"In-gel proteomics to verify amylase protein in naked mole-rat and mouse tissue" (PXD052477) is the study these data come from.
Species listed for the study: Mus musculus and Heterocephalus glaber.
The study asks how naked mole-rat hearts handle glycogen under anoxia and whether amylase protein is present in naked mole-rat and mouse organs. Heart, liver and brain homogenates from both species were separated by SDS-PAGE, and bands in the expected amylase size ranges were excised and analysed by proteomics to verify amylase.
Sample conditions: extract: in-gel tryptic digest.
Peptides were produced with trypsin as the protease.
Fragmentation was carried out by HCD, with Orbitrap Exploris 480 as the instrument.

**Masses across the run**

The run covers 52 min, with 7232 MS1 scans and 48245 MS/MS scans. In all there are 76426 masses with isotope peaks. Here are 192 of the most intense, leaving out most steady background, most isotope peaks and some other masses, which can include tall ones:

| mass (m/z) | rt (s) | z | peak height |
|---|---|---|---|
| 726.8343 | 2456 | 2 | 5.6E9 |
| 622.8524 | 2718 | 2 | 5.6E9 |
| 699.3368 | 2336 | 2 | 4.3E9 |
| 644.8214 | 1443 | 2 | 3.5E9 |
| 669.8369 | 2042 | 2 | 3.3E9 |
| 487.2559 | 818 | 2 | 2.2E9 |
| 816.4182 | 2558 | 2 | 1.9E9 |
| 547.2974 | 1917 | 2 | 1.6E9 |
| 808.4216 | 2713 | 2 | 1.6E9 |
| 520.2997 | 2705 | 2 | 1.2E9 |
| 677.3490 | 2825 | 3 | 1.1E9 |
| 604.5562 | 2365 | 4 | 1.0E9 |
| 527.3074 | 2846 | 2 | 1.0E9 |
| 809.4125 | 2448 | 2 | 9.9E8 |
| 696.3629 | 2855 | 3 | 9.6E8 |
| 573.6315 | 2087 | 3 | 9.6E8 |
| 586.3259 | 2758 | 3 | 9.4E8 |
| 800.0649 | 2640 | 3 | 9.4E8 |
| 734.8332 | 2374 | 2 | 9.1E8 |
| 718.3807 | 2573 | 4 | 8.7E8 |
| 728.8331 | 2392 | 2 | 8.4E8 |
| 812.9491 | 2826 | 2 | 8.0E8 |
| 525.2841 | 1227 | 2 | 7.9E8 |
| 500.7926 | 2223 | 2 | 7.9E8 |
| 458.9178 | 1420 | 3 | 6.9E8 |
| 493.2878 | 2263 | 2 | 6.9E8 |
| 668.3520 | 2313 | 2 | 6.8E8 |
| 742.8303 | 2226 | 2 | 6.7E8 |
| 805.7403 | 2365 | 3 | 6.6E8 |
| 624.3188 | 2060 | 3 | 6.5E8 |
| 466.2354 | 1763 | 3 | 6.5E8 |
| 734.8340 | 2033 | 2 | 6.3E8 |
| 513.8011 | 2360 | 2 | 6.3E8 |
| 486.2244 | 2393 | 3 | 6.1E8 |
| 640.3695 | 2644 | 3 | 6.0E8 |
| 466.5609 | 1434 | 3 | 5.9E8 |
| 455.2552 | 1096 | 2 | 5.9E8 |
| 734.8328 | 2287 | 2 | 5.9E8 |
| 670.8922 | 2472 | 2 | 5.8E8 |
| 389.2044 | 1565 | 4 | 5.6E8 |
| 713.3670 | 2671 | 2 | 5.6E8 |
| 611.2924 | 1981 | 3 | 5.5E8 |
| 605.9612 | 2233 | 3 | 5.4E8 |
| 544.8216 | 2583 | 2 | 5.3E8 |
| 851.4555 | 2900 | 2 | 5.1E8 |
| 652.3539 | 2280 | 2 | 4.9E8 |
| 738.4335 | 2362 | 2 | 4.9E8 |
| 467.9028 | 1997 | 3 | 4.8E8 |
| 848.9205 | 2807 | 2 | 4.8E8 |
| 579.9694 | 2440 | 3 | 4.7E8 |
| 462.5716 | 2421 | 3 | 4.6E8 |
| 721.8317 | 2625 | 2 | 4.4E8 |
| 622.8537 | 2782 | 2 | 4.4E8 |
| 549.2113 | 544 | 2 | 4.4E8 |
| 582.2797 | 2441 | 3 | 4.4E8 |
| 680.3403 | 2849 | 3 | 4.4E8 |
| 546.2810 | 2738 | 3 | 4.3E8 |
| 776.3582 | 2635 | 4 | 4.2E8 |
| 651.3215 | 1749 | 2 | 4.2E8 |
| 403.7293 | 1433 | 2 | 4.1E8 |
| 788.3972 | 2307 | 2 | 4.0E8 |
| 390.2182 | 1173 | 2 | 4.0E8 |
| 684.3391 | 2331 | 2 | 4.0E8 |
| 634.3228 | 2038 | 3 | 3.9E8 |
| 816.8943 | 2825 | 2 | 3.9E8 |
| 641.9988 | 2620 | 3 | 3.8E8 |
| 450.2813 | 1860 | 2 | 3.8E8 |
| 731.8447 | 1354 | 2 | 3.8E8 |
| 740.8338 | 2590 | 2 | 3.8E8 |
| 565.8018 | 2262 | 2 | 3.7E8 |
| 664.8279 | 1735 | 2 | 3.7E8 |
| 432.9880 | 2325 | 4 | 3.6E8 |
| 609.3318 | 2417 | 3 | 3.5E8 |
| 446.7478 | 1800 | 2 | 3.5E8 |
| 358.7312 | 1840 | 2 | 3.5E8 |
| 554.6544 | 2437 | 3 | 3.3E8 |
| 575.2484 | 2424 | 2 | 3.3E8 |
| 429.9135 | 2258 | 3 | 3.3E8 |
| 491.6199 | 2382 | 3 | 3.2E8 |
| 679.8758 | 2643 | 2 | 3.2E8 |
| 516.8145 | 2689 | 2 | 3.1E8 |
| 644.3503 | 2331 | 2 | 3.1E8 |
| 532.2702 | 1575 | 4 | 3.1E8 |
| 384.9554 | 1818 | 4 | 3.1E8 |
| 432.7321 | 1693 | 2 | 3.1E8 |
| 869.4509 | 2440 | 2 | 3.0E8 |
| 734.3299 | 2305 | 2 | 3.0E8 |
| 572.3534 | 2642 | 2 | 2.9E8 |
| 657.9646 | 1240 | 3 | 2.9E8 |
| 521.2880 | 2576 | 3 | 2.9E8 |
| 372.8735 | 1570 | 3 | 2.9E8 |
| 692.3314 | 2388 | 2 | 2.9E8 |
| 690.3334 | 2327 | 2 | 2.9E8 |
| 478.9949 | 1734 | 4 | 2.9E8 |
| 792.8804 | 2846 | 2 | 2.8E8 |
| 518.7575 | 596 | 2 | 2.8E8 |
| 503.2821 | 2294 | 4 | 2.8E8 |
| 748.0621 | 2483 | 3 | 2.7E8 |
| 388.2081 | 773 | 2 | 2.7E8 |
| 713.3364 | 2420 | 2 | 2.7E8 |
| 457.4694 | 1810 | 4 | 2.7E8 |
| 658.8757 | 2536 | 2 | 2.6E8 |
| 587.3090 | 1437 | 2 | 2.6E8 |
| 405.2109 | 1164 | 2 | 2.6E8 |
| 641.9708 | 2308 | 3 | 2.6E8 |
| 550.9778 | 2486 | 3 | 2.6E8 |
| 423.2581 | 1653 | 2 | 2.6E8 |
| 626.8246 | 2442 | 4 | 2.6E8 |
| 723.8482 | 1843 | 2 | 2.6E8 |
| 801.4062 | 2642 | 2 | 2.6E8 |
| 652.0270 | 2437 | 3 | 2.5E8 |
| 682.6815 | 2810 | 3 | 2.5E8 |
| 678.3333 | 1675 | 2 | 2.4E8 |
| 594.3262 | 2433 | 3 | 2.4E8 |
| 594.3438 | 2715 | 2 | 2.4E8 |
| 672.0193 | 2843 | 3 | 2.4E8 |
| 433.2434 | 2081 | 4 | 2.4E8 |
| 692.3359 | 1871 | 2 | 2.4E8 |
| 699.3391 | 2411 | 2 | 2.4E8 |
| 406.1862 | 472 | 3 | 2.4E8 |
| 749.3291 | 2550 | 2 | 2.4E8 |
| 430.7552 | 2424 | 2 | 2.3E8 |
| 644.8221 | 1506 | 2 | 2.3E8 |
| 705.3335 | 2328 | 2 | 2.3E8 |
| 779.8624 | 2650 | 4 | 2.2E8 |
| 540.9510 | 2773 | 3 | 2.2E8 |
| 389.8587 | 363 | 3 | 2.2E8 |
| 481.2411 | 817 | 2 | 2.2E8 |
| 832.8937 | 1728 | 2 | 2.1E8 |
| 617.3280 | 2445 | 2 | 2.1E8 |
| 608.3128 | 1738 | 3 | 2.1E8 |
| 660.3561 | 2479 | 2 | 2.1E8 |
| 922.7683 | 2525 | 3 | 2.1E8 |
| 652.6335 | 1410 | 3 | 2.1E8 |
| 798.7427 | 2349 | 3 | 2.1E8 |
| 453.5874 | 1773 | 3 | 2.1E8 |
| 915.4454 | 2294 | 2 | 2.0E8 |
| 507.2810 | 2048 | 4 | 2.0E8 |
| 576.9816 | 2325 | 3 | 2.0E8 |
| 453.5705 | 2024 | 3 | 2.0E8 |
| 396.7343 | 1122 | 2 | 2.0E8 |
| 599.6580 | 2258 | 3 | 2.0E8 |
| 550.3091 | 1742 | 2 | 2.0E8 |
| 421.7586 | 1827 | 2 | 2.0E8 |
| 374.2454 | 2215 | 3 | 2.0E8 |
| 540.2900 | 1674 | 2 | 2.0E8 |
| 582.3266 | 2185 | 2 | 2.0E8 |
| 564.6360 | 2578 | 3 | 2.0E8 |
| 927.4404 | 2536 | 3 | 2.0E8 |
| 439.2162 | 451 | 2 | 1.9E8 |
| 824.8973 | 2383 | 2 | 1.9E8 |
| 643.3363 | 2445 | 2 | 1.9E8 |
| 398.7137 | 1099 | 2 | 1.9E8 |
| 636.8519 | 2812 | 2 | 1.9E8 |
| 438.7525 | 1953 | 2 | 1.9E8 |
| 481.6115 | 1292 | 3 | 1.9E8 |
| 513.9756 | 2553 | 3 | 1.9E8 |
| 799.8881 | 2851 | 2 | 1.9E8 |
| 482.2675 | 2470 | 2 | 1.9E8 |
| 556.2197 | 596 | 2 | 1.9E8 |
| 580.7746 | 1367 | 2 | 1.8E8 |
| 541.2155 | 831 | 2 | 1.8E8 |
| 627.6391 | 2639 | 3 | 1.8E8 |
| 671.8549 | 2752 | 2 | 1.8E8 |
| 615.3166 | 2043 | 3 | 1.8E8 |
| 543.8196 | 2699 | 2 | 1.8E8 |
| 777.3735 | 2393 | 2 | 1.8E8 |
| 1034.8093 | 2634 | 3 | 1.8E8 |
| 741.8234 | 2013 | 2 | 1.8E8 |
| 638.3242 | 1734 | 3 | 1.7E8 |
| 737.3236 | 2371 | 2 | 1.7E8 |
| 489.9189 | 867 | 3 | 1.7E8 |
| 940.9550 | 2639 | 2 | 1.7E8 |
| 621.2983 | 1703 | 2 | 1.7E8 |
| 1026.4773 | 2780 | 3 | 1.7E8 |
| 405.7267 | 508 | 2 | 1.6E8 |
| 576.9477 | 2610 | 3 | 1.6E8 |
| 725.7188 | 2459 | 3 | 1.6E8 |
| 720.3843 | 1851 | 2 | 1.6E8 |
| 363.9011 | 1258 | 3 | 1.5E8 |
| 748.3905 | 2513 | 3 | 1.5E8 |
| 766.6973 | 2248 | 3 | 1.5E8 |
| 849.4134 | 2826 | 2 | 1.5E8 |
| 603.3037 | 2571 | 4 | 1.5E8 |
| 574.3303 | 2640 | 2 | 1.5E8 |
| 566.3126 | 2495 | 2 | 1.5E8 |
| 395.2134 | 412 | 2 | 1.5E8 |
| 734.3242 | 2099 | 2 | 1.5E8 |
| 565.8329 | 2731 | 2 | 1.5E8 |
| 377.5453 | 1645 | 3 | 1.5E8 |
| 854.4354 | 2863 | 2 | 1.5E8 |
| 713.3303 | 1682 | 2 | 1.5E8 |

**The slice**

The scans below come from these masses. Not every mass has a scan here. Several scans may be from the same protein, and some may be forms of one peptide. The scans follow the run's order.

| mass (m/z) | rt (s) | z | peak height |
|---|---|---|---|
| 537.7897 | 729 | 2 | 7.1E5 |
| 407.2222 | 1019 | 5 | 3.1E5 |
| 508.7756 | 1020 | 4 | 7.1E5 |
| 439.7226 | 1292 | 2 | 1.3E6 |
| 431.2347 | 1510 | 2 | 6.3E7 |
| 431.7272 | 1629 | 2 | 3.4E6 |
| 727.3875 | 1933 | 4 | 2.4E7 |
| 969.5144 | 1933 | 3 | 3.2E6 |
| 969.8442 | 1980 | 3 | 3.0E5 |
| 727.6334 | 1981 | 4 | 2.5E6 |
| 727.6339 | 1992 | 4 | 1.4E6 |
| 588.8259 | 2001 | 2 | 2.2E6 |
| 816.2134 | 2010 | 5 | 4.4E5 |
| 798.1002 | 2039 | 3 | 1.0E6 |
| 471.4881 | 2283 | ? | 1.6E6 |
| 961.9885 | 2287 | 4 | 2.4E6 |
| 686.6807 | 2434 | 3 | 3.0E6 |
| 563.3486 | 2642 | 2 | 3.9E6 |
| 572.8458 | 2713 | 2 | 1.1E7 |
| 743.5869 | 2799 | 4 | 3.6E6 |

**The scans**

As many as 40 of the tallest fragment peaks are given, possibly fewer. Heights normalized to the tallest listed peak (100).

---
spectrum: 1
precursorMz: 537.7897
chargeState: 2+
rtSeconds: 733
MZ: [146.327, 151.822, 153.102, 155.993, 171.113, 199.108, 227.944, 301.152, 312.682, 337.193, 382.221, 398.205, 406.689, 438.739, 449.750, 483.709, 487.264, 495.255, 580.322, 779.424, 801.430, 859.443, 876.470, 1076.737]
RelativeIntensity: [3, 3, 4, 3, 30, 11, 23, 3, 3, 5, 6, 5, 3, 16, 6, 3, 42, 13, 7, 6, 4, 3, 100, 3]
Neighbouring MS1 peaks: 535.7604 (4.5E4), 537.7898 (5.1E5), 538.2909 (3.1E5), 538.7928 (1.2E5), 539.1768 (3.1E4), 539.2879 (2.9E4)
Call: TPPQRPPPQG (almost certain, 99%)
Annotation: a2 at 171.113; b2 at 199.108; y3 at 301.152; internal PQR at 382.221; y4 at 398.205; y8²⁺ at 438.739; y9²⁺ at 487.264; y5 at 495.255; b5 at 580.322; y7 at 779.424; y8-NH3 at 859.443; y8 at 876.470

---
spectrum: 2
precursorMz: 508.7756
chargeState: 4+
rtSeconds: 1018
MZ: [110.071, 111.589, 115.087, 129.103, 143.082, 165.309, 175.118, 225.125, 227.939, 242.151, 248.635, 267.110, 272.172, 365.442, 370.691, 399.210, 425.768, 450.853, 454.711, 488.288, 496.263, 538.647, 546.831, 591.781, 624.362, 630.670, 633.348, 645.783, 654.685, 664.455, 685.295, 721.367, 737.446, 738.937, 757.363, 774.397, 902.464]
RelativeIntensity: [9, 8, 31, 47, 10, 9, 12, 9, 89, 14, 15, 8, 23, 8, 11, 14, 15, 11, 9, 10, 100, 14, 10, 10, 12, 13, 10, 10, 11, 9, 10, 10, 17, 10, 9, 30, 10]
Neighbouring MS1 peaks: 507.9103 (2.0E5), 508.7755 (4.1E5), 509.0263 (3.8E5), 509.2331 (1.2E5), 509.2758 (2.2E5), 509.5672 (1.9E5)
Call: AAM(+15.99)EHAGKQEILLKPHSR (almost certain, 99%)
Annotation: imm(H) at 110.071; a2 at 115.087; b2 at 143.082; y1 at 175.118; y4²⁺ at 248.635; internal EH at 267.110; y3 at 399.210; y7²⁺ at 425.768; y4 at 496.263; y14³⁺ at 538.647; y9²⁺ at 546.831; b11²⁺ at 591.781; y5 at 624.362; y16³⁺ at 630.670; y6 at 737.446; y13²⁺ at 738.937

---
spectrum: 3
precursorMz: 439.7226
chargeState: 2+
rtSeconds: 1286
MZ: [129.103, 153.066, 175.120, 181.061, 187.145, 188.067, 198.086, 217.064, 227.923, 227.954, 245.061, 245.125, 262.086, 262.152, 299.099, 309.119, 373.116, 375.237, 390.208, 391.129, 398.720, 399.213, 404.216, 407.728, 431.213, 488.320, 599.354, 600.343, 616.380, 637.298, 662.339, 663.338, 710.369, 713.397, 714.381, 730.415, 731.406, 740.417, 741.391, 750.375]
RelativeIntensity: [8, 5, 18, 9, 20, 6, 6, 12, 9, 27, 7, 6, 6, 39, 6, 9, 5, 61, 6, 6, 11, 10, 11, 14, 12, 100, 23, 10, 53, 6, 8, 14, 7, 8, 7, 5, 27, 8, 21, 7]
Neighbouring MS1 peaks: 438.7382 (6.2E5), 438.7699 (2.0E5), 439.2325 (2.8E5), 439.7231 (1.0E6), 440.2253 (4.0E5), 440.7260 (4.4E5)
Call: M(+15.99)N(+0.98)QLLSR (highly likely, 85%); alternatively M(+15.99)NQ(+0.98)LLSR (less likely, 15%)
Annotation for the first candidate: y1 at 175.120; b2-H2O at 245.061; y2-NH3 at 245.125; y2 at 262.152; b3-H2O at 373.116; y3 at 375.237; b3 at 391.129; p-CH4SO²⁺ at 407.728; p-NH3²⁺ at 431.213; y4 at 488.320; y5-NH3 at 599.354; y5 at 616.380; y6-H2O at 713.397; y6-NH3 at 714.381; y6 at 731.406

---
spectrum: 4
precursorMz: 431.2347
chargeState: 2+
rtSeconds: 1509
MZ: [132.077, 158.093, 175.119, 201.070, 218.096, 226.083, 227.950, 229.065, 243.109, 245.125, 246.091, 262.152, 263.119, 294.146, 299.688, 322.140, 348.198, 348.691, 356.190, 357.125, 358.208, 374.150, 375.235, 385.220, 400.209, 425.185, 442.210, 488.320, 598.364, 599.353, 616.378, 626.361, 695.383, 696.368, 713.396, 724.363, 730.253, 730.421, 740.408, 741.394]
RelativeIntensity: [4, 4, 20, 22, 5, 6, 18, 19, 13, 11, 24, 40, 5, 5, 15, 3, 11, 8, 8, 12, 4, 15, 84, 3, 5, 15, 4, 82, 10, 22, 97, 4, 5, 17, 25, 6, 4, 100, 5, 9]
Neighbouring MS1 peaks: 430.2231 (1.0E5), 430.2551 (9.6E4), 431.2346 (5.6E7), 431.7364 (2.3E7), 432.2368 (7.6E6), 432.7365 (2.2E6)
Against scan 3, this peptide measures about 16.98 Da lighter. The peaks in common include scan 3's y1, y2, y3, y4 and y5. Shifted by that mass: that scan's b3 to 374.150.
Call: MNQLLSR (almost certain, 99%)
Annotation: y1-NH3 at 158.093; y1 at 175.119; a2 at 218.096; b2-NH3 at 229.065; internal NQ at 243.109; y2-NH3 at 245.125; b2 at 246.091; y2 at 262.152; y5-H2O²⁺ at 299.688; internal NQL at 356.190; b3-NH3 at 357.125; y3-NH3 at 358.208; b3 at 374.150; y3 at 375.235; y4 at 488.320; y5-H2O at 598.364; y5-NH3 at 599.353; y5 at 616.378; y6-NH3 at 713.396; y6 at 730.421

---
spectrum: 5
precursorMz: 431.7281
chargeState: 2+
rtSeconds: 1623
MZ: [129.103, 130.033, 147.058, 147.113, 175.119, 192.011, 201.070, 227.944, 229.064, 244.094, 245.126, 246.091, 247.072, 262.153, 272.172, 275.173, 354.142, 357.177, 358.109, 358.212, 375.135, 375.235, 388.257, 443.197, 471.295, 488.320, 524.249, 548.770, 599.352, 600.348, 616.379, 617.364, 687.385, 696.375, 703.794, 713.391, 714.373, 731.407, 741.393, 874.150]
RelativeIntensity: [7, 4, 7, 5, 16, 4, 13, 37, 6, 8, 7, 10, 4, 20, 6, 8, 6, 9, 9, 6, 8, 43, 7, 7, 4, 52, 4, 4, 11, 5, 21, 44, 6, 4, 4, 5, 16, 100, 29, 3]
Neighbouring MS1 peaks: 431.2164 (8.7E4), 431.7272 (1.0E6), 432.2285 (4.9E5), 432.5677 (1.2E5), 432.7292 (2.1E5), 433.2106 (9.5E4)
Relative to scan 4, this peptide measures about 0.99 Da heavier. Shared peaks include that scan's b2, y1, y2, y3 and y4. Moved by the same mass: that scan's b3 to 375.135, y5 to 617.364, y6 to 731.407.
Call: MNQ(+0.98)LLSR (almost certain, 98%)
Annotation: y1 at 175.119; b2-NH3 at 229.064; internal NQ(+0.98) at 244.094; y2-NH3 at 245.126; b2 at 246.091; y2 at 262.153; internal NQ(+0.98)L at 357.177; b3-NH3 at 358.109; y3-NH3 at 358.212; b3 at 375.135; y3 at 375.235; y4-NH3 at 471.295; y4 at 488.320; y5-H2O at 599.352; y5 at 617.364; y6-H2O at 713.391; y6-NH3 at 714.373; y6 at 731.407

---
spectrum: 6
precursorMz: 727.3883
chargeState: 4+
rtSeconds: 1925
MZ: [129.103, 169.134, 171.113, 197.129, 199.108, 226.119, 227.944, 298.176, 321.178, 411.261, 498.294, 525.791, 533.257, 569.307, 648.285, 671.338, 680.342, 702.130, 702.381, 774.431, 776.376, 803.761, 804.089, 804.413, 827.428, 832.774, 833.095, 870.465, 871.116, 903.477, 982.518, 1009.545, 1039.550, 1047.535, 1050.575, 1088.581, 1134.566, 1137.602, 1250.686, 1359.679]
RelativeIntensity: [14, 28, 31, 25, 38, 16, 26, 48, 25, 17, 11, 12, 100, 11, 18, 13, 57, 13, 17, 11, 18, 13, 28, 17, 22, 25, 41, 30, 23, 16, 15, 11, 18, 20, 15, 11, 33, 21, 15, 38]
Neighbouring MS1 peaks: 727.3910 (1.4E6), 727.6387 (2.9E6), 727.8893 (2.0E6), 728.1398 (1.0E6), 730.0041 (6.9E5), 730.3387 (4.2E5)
Call: TPVLSPQRPLTTQQPQSGTLKDPDSSK (highly likely, 90%)
Annotation: y1-H2O at 129.103; internal PV-CO at 169.134; a2 at 171.113; internal PV at 197.129; b2 at 199.108; internal PQ at 226.119; b3 at 298.176; y3 at 321.178; b4 at 411.261; b5 at 498.294; y5 at 533.257; y6 at 648.285; y13-H2O²⁺ at 671.338; y13²⁺ at 680.342; y26⁴⁺ at 702.130; y26⁴⁺+i at 702.381; b14²⁺ at 774.431; y7 at 776.376; y24³⁺ at 870.465; y25³⁺ at 903.477; b19²⁺ at 1009.545; y10 at 1047.535; y11 at 1134.566; y13 at 1359.679

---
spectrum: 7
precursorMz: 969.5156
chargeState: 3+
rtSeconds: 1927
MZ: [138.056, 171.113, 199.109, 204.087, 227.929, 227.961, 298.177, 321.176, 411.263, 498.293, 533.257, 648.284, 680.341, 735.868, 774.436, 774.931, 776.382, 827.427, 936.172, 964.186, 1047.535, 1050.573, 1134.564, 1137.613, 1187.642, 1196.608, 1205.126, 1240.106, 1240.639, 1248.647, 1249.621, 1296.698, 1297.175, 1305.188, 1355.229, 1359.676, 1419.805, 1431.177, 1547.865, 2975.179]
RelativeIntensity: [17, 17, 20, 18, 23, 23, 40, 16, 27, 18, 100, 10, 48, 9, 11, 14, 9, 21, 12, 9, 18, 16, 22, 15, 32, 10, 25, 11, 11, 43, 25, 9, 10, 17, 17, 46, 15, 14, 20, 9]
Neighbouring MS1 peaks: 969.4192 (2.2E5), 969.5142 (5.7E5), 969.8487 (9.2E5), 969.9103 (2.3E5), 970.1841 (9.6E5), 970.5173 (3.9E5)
Same neutral mass as scan 6, at another charge and at about the same time. Recurring here: scan 6's y3, y5, y6, y7, y10, y11, y13 and y13²⁺.
Call: TPVLSPQRPLTTQQPQSGTLKDPDSSK (highly likely, 90%)
Annotation: a2 at 171.113; b2 at 199.109; b3 at 298.177; y3 at 321.176; b4 at 411.263; b5 at 498.293; y5 at 533.257; y6 at 648.284; y13²⁺ at 680.341; y14-NH3²⁺ at 735.868; b14²⁺ at 774.436; y7 at 776.382; y10 at 1047.535; y11 at 1134.564; b22²⁺ at 1187.642; y22-NH3²⁺ at 1196.608; y22²⁺ at 1205.126; y23-NH3²⁺ at 1240.106; y23²⁺ at 1248.647; y24²⁺ at 1305.188; y13 at 1359.676; b13 at 1419.805; b14 at 1547.865

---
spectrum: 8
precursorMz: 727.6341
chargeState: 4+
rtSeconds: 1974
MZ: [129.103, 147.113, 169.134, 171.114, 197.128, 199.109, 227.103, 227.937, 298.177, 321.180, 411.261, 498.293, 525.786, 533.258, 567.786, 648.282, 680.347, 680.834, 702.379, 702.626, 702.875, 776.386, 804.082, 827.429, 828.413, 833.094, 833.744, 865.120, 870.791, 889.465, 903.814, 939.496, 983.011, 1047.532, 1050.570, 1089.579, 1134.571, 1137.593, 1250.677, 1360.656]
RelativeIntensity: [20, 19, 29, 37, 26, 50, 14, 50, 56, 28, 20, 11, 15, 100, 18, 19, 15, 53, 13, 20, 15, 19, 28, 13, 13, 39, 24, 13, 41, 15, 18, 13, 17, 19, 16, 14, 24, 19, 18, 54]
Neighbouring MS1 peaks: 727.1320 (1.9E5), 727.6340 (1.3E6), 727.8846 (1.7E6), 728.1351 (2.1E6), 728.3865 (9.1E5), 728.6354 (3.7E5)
Against scan 7, this peptide measures about 0.98 Da heavier. Recurring here: that scan's b4, b5, y3, y5, y6, y7, y10 and y11. Shifted by that mass, divided by the ion's charge: that scan's y13 to 1360.656, y13²⁺ to 680.834.
Call: TPVLSPQRPLTTQQPQ(+0.98)SGTLKDPDSSK (highly likely, 95%)
Annotation: y1-H2O at 129.103; y1 at 147.113; internal PV-CO at 169.134; a2 at 171.114; internal PV at 197.128; b2 at 199.109; internal PQ(+0.98) at 227.103; b3 at 298.177; y3 at 321.180; b4 at 411.261; b5 at 498.293; y5 at 533.258; y11²⁺ at 567.786; y6 at 648.282; y13²⁺ at 680.834; y7 at 776.386; y22³⁺ at 804.082; y23³⁺ at 833.094; y24³⁺ at 870.791; y8 at 889.465; y25³⁺ at 903.814; y10 at 1047.532; y11 at 1134.571; y13 at 1360.656

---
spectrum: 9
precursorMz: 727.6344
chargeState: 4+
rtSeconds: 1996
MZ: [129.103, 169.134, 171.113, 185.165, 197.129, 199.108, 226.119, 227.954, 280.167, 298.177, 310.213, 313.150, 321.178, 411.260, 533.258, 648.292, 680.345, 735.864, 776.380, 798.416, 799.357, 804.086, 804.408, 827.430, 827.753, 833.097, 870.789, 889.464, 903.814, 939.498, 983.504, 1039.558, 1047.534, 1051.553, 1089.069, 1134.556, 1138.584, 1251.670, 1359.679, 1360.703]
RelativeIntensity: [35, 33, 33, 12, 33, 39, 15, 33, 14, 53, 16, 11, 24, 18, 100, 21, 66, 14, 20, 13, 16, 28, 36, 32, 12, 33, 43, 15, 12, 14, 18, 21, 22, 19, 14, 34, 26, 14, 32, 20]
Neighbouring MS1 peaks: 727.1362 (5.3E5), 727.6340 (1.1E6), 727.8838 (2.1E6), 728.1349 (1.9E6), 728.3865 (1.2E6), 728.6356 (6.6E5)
Call: TPVLSPQ(+0.98)RPLTTQQPQSGTLKDPDSSK (less likely, 25%); alternatively TPVLSPQRPLTTQ(+0.98)QPQSGTLKDPDSSK (less likely, 25%); alternatively TPVLSPQRPLTTQQ(+0.98)PQSGTLKDPDSSK (less likely, 25%); alternatively TPVLSPQRPLTTQQPQSGTLKDPDSSK isolated at M+1 (less likely, 10%)
Annotation for the first candidate: y1-H2O at 129.103; internal PV-CO at 169.134; a2 at 171.113; internal PV at 197.129; b2 at 199.108; internal QP at 226.119; b3-H2O at 280.167; b3 at 298.177; internal PVL at 310.213; internal PQS at 313.150; y3 at 321.178; b4 at 411.260; y5 at 533.258; y6 at 648.292; y13²⁺ at 680.345; y14-NH3²⁺ at 735.864; y7 at 776.380; y22³⁺ at 804.086; y23³⁺ at 833.097; y24³⁺ at 870.789; y8 at 889.464; y25³⁺ at 903.814; y10 at 1047.534; y11 at 1134.556; y13 at 1359.679

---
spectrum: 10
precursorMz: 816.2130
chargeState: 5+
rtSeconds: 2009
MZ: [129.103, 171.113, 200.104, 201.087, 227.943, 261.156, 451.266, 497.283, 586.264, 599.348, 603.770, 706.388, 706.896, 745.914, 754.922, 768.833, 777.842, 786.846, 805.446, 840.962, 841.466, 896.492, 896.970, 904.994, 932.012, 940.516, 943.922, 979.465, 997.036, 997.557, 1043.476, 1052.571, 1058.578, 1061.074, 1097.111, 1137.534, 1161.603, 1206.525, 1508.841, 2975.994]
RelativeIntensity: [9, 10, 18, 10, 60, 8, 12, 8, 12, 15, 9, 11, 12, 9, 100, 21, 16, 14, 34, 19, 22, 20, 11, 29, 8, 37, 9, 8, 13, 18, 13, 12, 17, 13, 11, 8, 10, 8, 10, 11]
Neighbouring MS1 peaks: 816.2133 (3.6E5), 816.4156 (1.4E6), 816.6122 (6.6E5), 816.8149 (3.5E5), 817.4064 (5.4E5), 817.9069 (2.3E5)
Call: LGGPTATHEDASSSSSSLAEAQLAQATPPQKPQPHPQLNK (highly likely, 90%)
Annotation: y1-H2O at 129.103; b2 at 171.113; internal AQ at 200.104; internal AE at 201.087; y2 at 261.156; internal PPQK at 451.266; y5 at 599.348; b13-H2O²⁺ at 603.770; y12²⁺ at 706.388; y12²⁺+i at 706.896; y13²⁺ at 754.922; b17-H2O²⁺ at 777.842; b17²⁺ at 786.846; y14²⁺ at 805.446; y15²⁺ at 840.962; y15²⁺+i at 841.466; y16-NH3²⁺ at 896.492; y16²⁺ at 904.994; y17-NH3²⁺ at 932.012; y17²⁺ at 940.516; b10 at 979.465; y18²⁺ at 997.036; y19-NH3²⁺ at 1052.571; y9 at 1058.578; y19²⁺ at 1061.074; b12 at 1137.534; b13-H2O at 1206.525; y13 at 1508.841

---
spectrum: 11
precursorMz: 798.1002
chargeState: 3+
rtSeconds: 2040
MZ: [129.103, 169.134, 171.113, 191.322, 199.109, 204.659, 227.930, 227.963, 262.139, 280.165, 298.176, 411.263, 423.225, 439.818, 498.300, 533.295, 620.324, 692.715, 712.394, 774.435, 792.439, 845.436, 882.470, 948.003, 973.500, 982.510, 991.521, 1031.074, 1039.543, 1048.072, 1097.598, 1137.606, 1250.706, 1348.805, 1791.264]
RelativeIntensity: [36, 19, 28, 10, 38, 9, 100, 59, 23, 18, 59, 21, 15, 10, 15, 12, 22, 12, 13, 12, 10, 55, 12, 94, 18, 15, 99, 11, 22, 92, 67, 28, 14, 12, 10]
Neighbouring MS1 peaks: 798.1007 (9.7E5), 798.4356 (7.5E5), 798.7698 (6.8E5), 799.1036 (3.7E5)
Against scan 6, the neutral mass is about 514.25 Da lighter. Shared peaks include scan 6's b2, b3, b4, b5 and b14²⁺. Moved by the same mass, divided by the ion's charge: that scan's y10 to 533.295 (y5 here), y11 to 620.324 (y6 here), y13 to 845.436 (y8 here), y13²⁺ to 423.225 (y8²⁺ here).
Call: TPVLSPQRPLTTQQPQSGTLKD (highly likely, 90%)
Annotation: a2 at 171.113; b2 at 199.109; y2 at 262.139; b3-H2O at 280.165; b3 at 298.176; b4 at 411.263; y8²⁺ at 423.225; b5 at 498.300; y5 at 533.295; y6 at 620.324; b14²⁺ at 774.435; p-NH3³⁺ at 792.439; y8 at 845.436; y17²⁺ at 948.003; y9 at 973.500; y18-H2O²⁺ at 982.510; y18²⁺ at 991.521; y19-NH3²⁺ at 1039.543; y19²⁺ at 1048.072; y20²⁺ at 1097.598; y21-NH3²⁺ at 1137.606

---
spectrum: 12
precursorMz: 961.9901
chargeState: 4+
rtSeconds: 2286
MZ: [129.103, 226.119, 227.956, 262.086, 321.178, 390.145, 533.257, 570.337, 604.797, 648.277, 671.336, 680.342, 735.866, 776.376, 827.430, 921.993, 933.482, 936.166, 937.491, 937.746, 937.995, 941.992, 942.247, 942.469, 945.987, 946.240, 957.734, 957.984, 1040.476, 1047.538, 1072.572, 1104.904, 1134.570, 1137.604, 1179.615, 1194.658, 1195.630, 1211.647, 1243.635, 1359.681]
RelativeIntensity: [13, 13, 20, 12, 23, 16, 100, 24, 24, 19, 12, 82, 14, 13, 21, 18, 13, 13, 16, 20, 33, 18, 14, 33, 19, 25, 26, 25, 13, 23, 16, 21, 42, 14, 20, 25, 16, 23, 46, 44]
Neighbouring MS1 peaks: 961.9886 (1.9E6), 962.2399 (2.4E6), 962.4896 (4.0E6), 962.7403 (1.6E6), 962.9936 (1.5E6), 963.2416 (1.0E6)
Call: M(+15.99)NQLLSRT(+79.97)PVLSPQRPLTTQQPQSGTLKDPDSSK (less likely, 30%); alternatively M(+15.99)NQLLS(+79.97)RTPVLSPQRPLTTQQPQSGTLKDPDSSK (less likely, 30%); alternatively M(+15.99)NQLLSRTPVLS(+79.97)PQRPLTTQQPQSGTLKDPDSSK (less likely, 25%)
Annotation for the first candidate: y1-H2O at 129.103; internal PQ at 226.119; b2 at 262.086; y3 at 321.178; b3 at 390.145; y5 at 533.257; y6 at 648.277; y13-H2O²⁺ at 671.336; y13²⁺ at 680.342; y14-NH3²⁺ at 735.866; y7 at 776.376; b24³⁺ at 933.482; p-H3PO4⁴⁺ at 937.491; p-H3PO4⁴⁺+i at 937.746; p-H3PO4⁴⁺+2i at 937.995; b8-H3PO4 at 942.469; p-CH4SO⁴⁺ at 945.987; p-CH4SO⁴⁺+i at 946.240; p-NH3⁴⁺ at 957.734; b16²⁺ at 957.984; b8 at 1040.476; y10 at 1047.538; b29³⁺ at 1104.904; y11 at 1134.570; b20²⁺ at 1179.615; b21-H3PO4²⁺ at 1194.658; b21²⁺ at 1243.635; y13 at 1359.681

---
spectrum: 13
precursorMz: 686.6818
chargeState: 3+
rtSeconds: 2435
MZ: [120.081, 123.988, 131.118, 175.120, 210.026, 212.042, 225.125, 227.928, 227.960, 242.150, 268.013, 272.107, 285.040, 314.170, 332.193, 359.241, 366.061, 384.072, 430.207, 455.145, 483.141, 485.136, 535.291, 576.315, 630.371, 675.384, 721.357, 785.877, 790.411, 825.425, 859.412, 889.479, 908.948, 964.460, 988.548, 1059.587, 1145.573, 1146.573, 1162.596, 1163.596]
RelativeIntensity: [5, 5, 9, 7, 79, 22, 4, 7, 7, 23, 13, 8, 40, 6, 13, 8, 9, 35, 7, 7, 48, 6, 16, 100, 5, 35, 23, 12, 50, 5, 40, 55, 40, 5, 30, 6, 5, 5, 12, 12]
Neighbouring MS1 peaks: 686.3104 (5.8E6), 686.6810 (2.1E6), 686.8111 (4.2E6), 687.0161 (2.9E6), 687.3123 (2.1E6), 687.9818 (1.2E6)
Call: IQVFEGAEDNLPDRDALR (highly likely, 90%)
Annotation: imm(F) at 120.081; y1 at 175.120; b2-NH3 at 225.125; b2 at 242.150; y3 at 359.241; y9²⁺ at 535.291; y5 at 630.371; y13²⁺ at 721.357; y14²⁺ at 785.877; y7-NH3 at 825.425; y15²⁺ at 859.412; y16²⁺ at 908.948; y17-NH3²⁺ at 964.460

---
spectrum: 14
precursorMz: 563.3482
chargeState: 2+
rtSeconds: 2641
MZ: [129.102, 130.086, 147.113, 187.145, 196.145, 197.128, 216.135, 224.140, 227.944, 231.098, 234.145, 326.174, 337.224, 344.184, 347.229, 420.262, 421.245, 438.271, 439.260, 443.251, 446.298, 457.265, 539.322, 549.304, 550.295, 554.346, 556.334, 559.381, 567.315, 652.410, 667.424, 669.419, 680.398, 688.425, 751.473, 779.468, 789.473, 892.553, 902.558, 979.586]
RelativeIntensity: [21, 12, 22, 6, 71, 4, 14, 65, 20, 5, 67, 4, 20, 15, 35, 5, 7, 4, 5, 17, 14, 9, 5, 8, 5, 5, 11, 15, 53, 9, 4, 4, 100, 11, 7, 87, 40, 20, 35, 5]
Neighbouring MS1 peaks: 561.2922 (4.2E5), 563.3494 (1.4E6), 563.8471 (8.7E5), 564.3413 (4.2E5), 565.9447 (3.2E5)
Call: none found

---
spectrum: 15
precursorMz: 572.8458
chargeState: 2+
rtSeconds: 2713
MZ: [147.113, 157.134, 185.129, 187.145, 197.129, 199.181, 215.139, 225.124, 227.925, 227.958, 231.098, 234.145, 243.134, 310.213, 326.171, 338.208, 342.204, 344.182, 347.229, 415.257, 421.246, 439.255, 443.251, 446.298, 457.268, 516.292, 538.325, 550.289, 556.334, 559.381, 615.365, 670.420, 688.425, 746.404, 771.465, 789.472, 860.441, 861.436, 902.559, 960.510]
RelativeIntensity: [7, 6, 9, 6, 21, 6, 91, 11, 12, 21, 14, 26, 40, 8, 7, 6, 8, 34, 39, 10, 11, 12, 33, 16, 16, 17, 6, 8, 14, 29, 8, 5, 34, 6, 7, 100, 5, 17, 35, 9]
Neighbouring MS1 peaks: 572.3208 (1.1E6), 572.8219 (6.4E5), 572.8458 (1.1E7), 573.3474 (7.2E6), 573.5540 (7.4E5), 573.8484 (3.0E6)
Call: Q(+0.98)LITELVISK (almost certain, 99%)
Annotation: y1 at 147.113; a2 at 215.139; b2-H2O at 225.124; internal TE at 231.098; y2 at 234.145; b2 at 243.134; internal ITE-H2O at 326.171; b3-H2O at 338.208; internal ELV at 342.204; internal ITE at 344.182; y3 at 347.229; b4-H2O at 439.255; internal TELV at 443.251; y4 at 446.298; b4 at 457.268; y5 at 559.381; y6-H2O at 670.420; y6 at 688.425; y7-H2O at 771.465; y7 at 789.472; y8 at 902.559

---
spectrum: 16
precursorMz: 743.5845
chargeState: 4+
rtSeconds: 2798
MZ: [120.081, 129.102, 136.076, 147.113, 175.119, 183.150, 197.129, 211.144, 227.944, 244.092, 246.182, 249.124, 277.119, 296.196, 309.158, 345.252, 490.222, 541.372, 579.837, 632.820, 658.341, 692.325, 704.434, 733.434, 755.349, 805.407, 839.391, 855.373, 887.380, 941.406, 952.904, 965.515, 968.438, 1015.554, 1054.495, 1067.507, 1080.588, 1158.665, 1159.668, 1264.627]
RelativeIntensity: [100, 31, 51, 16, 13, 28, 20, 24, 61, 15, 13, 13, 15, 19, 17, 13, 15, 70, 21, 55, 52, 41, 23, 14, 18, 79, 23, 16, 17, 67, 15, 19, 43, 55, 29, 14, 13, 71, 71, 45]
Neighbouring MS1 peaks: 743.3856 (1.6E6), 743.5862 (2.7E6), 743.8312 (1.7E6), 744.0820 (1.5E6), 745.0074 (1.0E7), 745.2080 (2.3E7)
Call: DGKDYIFEVMDC(+57.02)SM(+15.99)PLIGEHQAEDR (highly likely, 85%)
Annotation: imm(F) at 120.081; imm(Y) at 136.076; y1 at 175.119; internal PL-CO at 183.150; internal PL at 211.144; internal FE-CO at 249.124; internal FE at 277.119; y4 at 490.222; y11²⁺ at 632.820; b6 at 692.325; y6 at 755.349; b7 at 839.391; y15²⁺ at 887.380; y8 at 941.406; y16²⁺ at 952.904; b8 at 968.438; y9 at 1054.495; b9 at 1067.507; y11 at 1264.627

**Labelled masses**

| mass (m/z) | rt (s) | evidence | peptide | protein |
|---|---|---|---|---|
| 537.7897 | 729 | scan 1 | TPPQRPPPQG | Syn2 |
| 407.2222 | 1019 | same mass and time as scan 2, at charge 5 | AAM(+15.99)EHAGKQEILLKPHSR | GLYCTK |
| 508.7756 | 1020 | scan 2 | AAM(+15.99)EHAGKQEILLKPHSR | GLYCTK |
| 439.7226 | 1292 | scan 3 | M(+15.99)N(+0.98)QLLSR (site uncertain) | Syn2 |
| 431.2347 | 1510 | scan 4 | MNQLLSR | Syn2 |
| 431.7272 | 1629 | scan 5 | MNQ(+0.98)LLSR | Syn2 |
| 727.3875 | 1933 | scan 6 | TPVLSPQRPLTTQQPQSGTLKDPDSSK | Syn2 |
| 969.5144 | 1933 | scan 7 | TPVLSPQRPLTTQQPQSGTLKDPDSSK | Syn2 |
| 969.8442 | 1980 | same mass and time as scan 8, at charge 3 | TPVLSPQRPLTTQQPQ(+0.98)SGTLKDPDSSK | Syn2 |
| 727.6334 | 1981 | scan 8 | TPVLSPQRPLTTQQPQ(+0.98)SGTLKDPDSSK | Syn2 |
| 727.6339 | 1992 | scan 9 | TPVLSPQ(+0.98)RPLTTQQPQSGTLKDPDSSK (modification uncertain) | Syn2 |
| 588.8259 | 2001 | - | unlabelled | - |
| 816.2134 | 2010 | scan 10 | LGGPTATHEDASSSSSSLAEAQLAQATPPQKPQPHPQLNK | Syn2 |
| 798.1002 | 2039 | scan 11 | TPVLSPQRPLTTQQPQSGTLKD | Syn2 |
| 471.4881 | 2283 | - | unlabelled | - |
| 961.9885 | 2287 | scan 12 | M(+15.99)NQLLSRT(+79.97)PVLSPQRPLTTQQPQSGTLKDPDSSK (site uncertain) | Syn2 |
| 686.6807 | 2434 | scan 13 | IQVFEGAEDNLPDRDALR | GLYCTK |
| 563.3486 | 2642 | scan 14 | unlabelled | - |
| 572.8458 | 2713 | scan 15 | Q(+0.98)LITELVISK | Syn2 |
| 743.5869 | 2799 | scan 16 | DGKDYIFEVMDC(+57.02)SM(+15.99)PLIGEHQAEDR | Syn2 |

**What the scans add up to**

- Scans 1, 3, 4, 5, 6, 7, 8, 9, 10, 11, 12, 15 and 16: 8 peptides of Synapsin-2 (Syn2, A0AAX6QK57, Heterocephalus glaber). These scans cover residues 368-446 and 489-528 of its 571 residues.
- Scans 2 and 13: 2 peptides of Glycerate kinase (GLYCTK, G5AXM5, Heterocephalus glaber). These scans cover residues 118-153 of its 523 residues.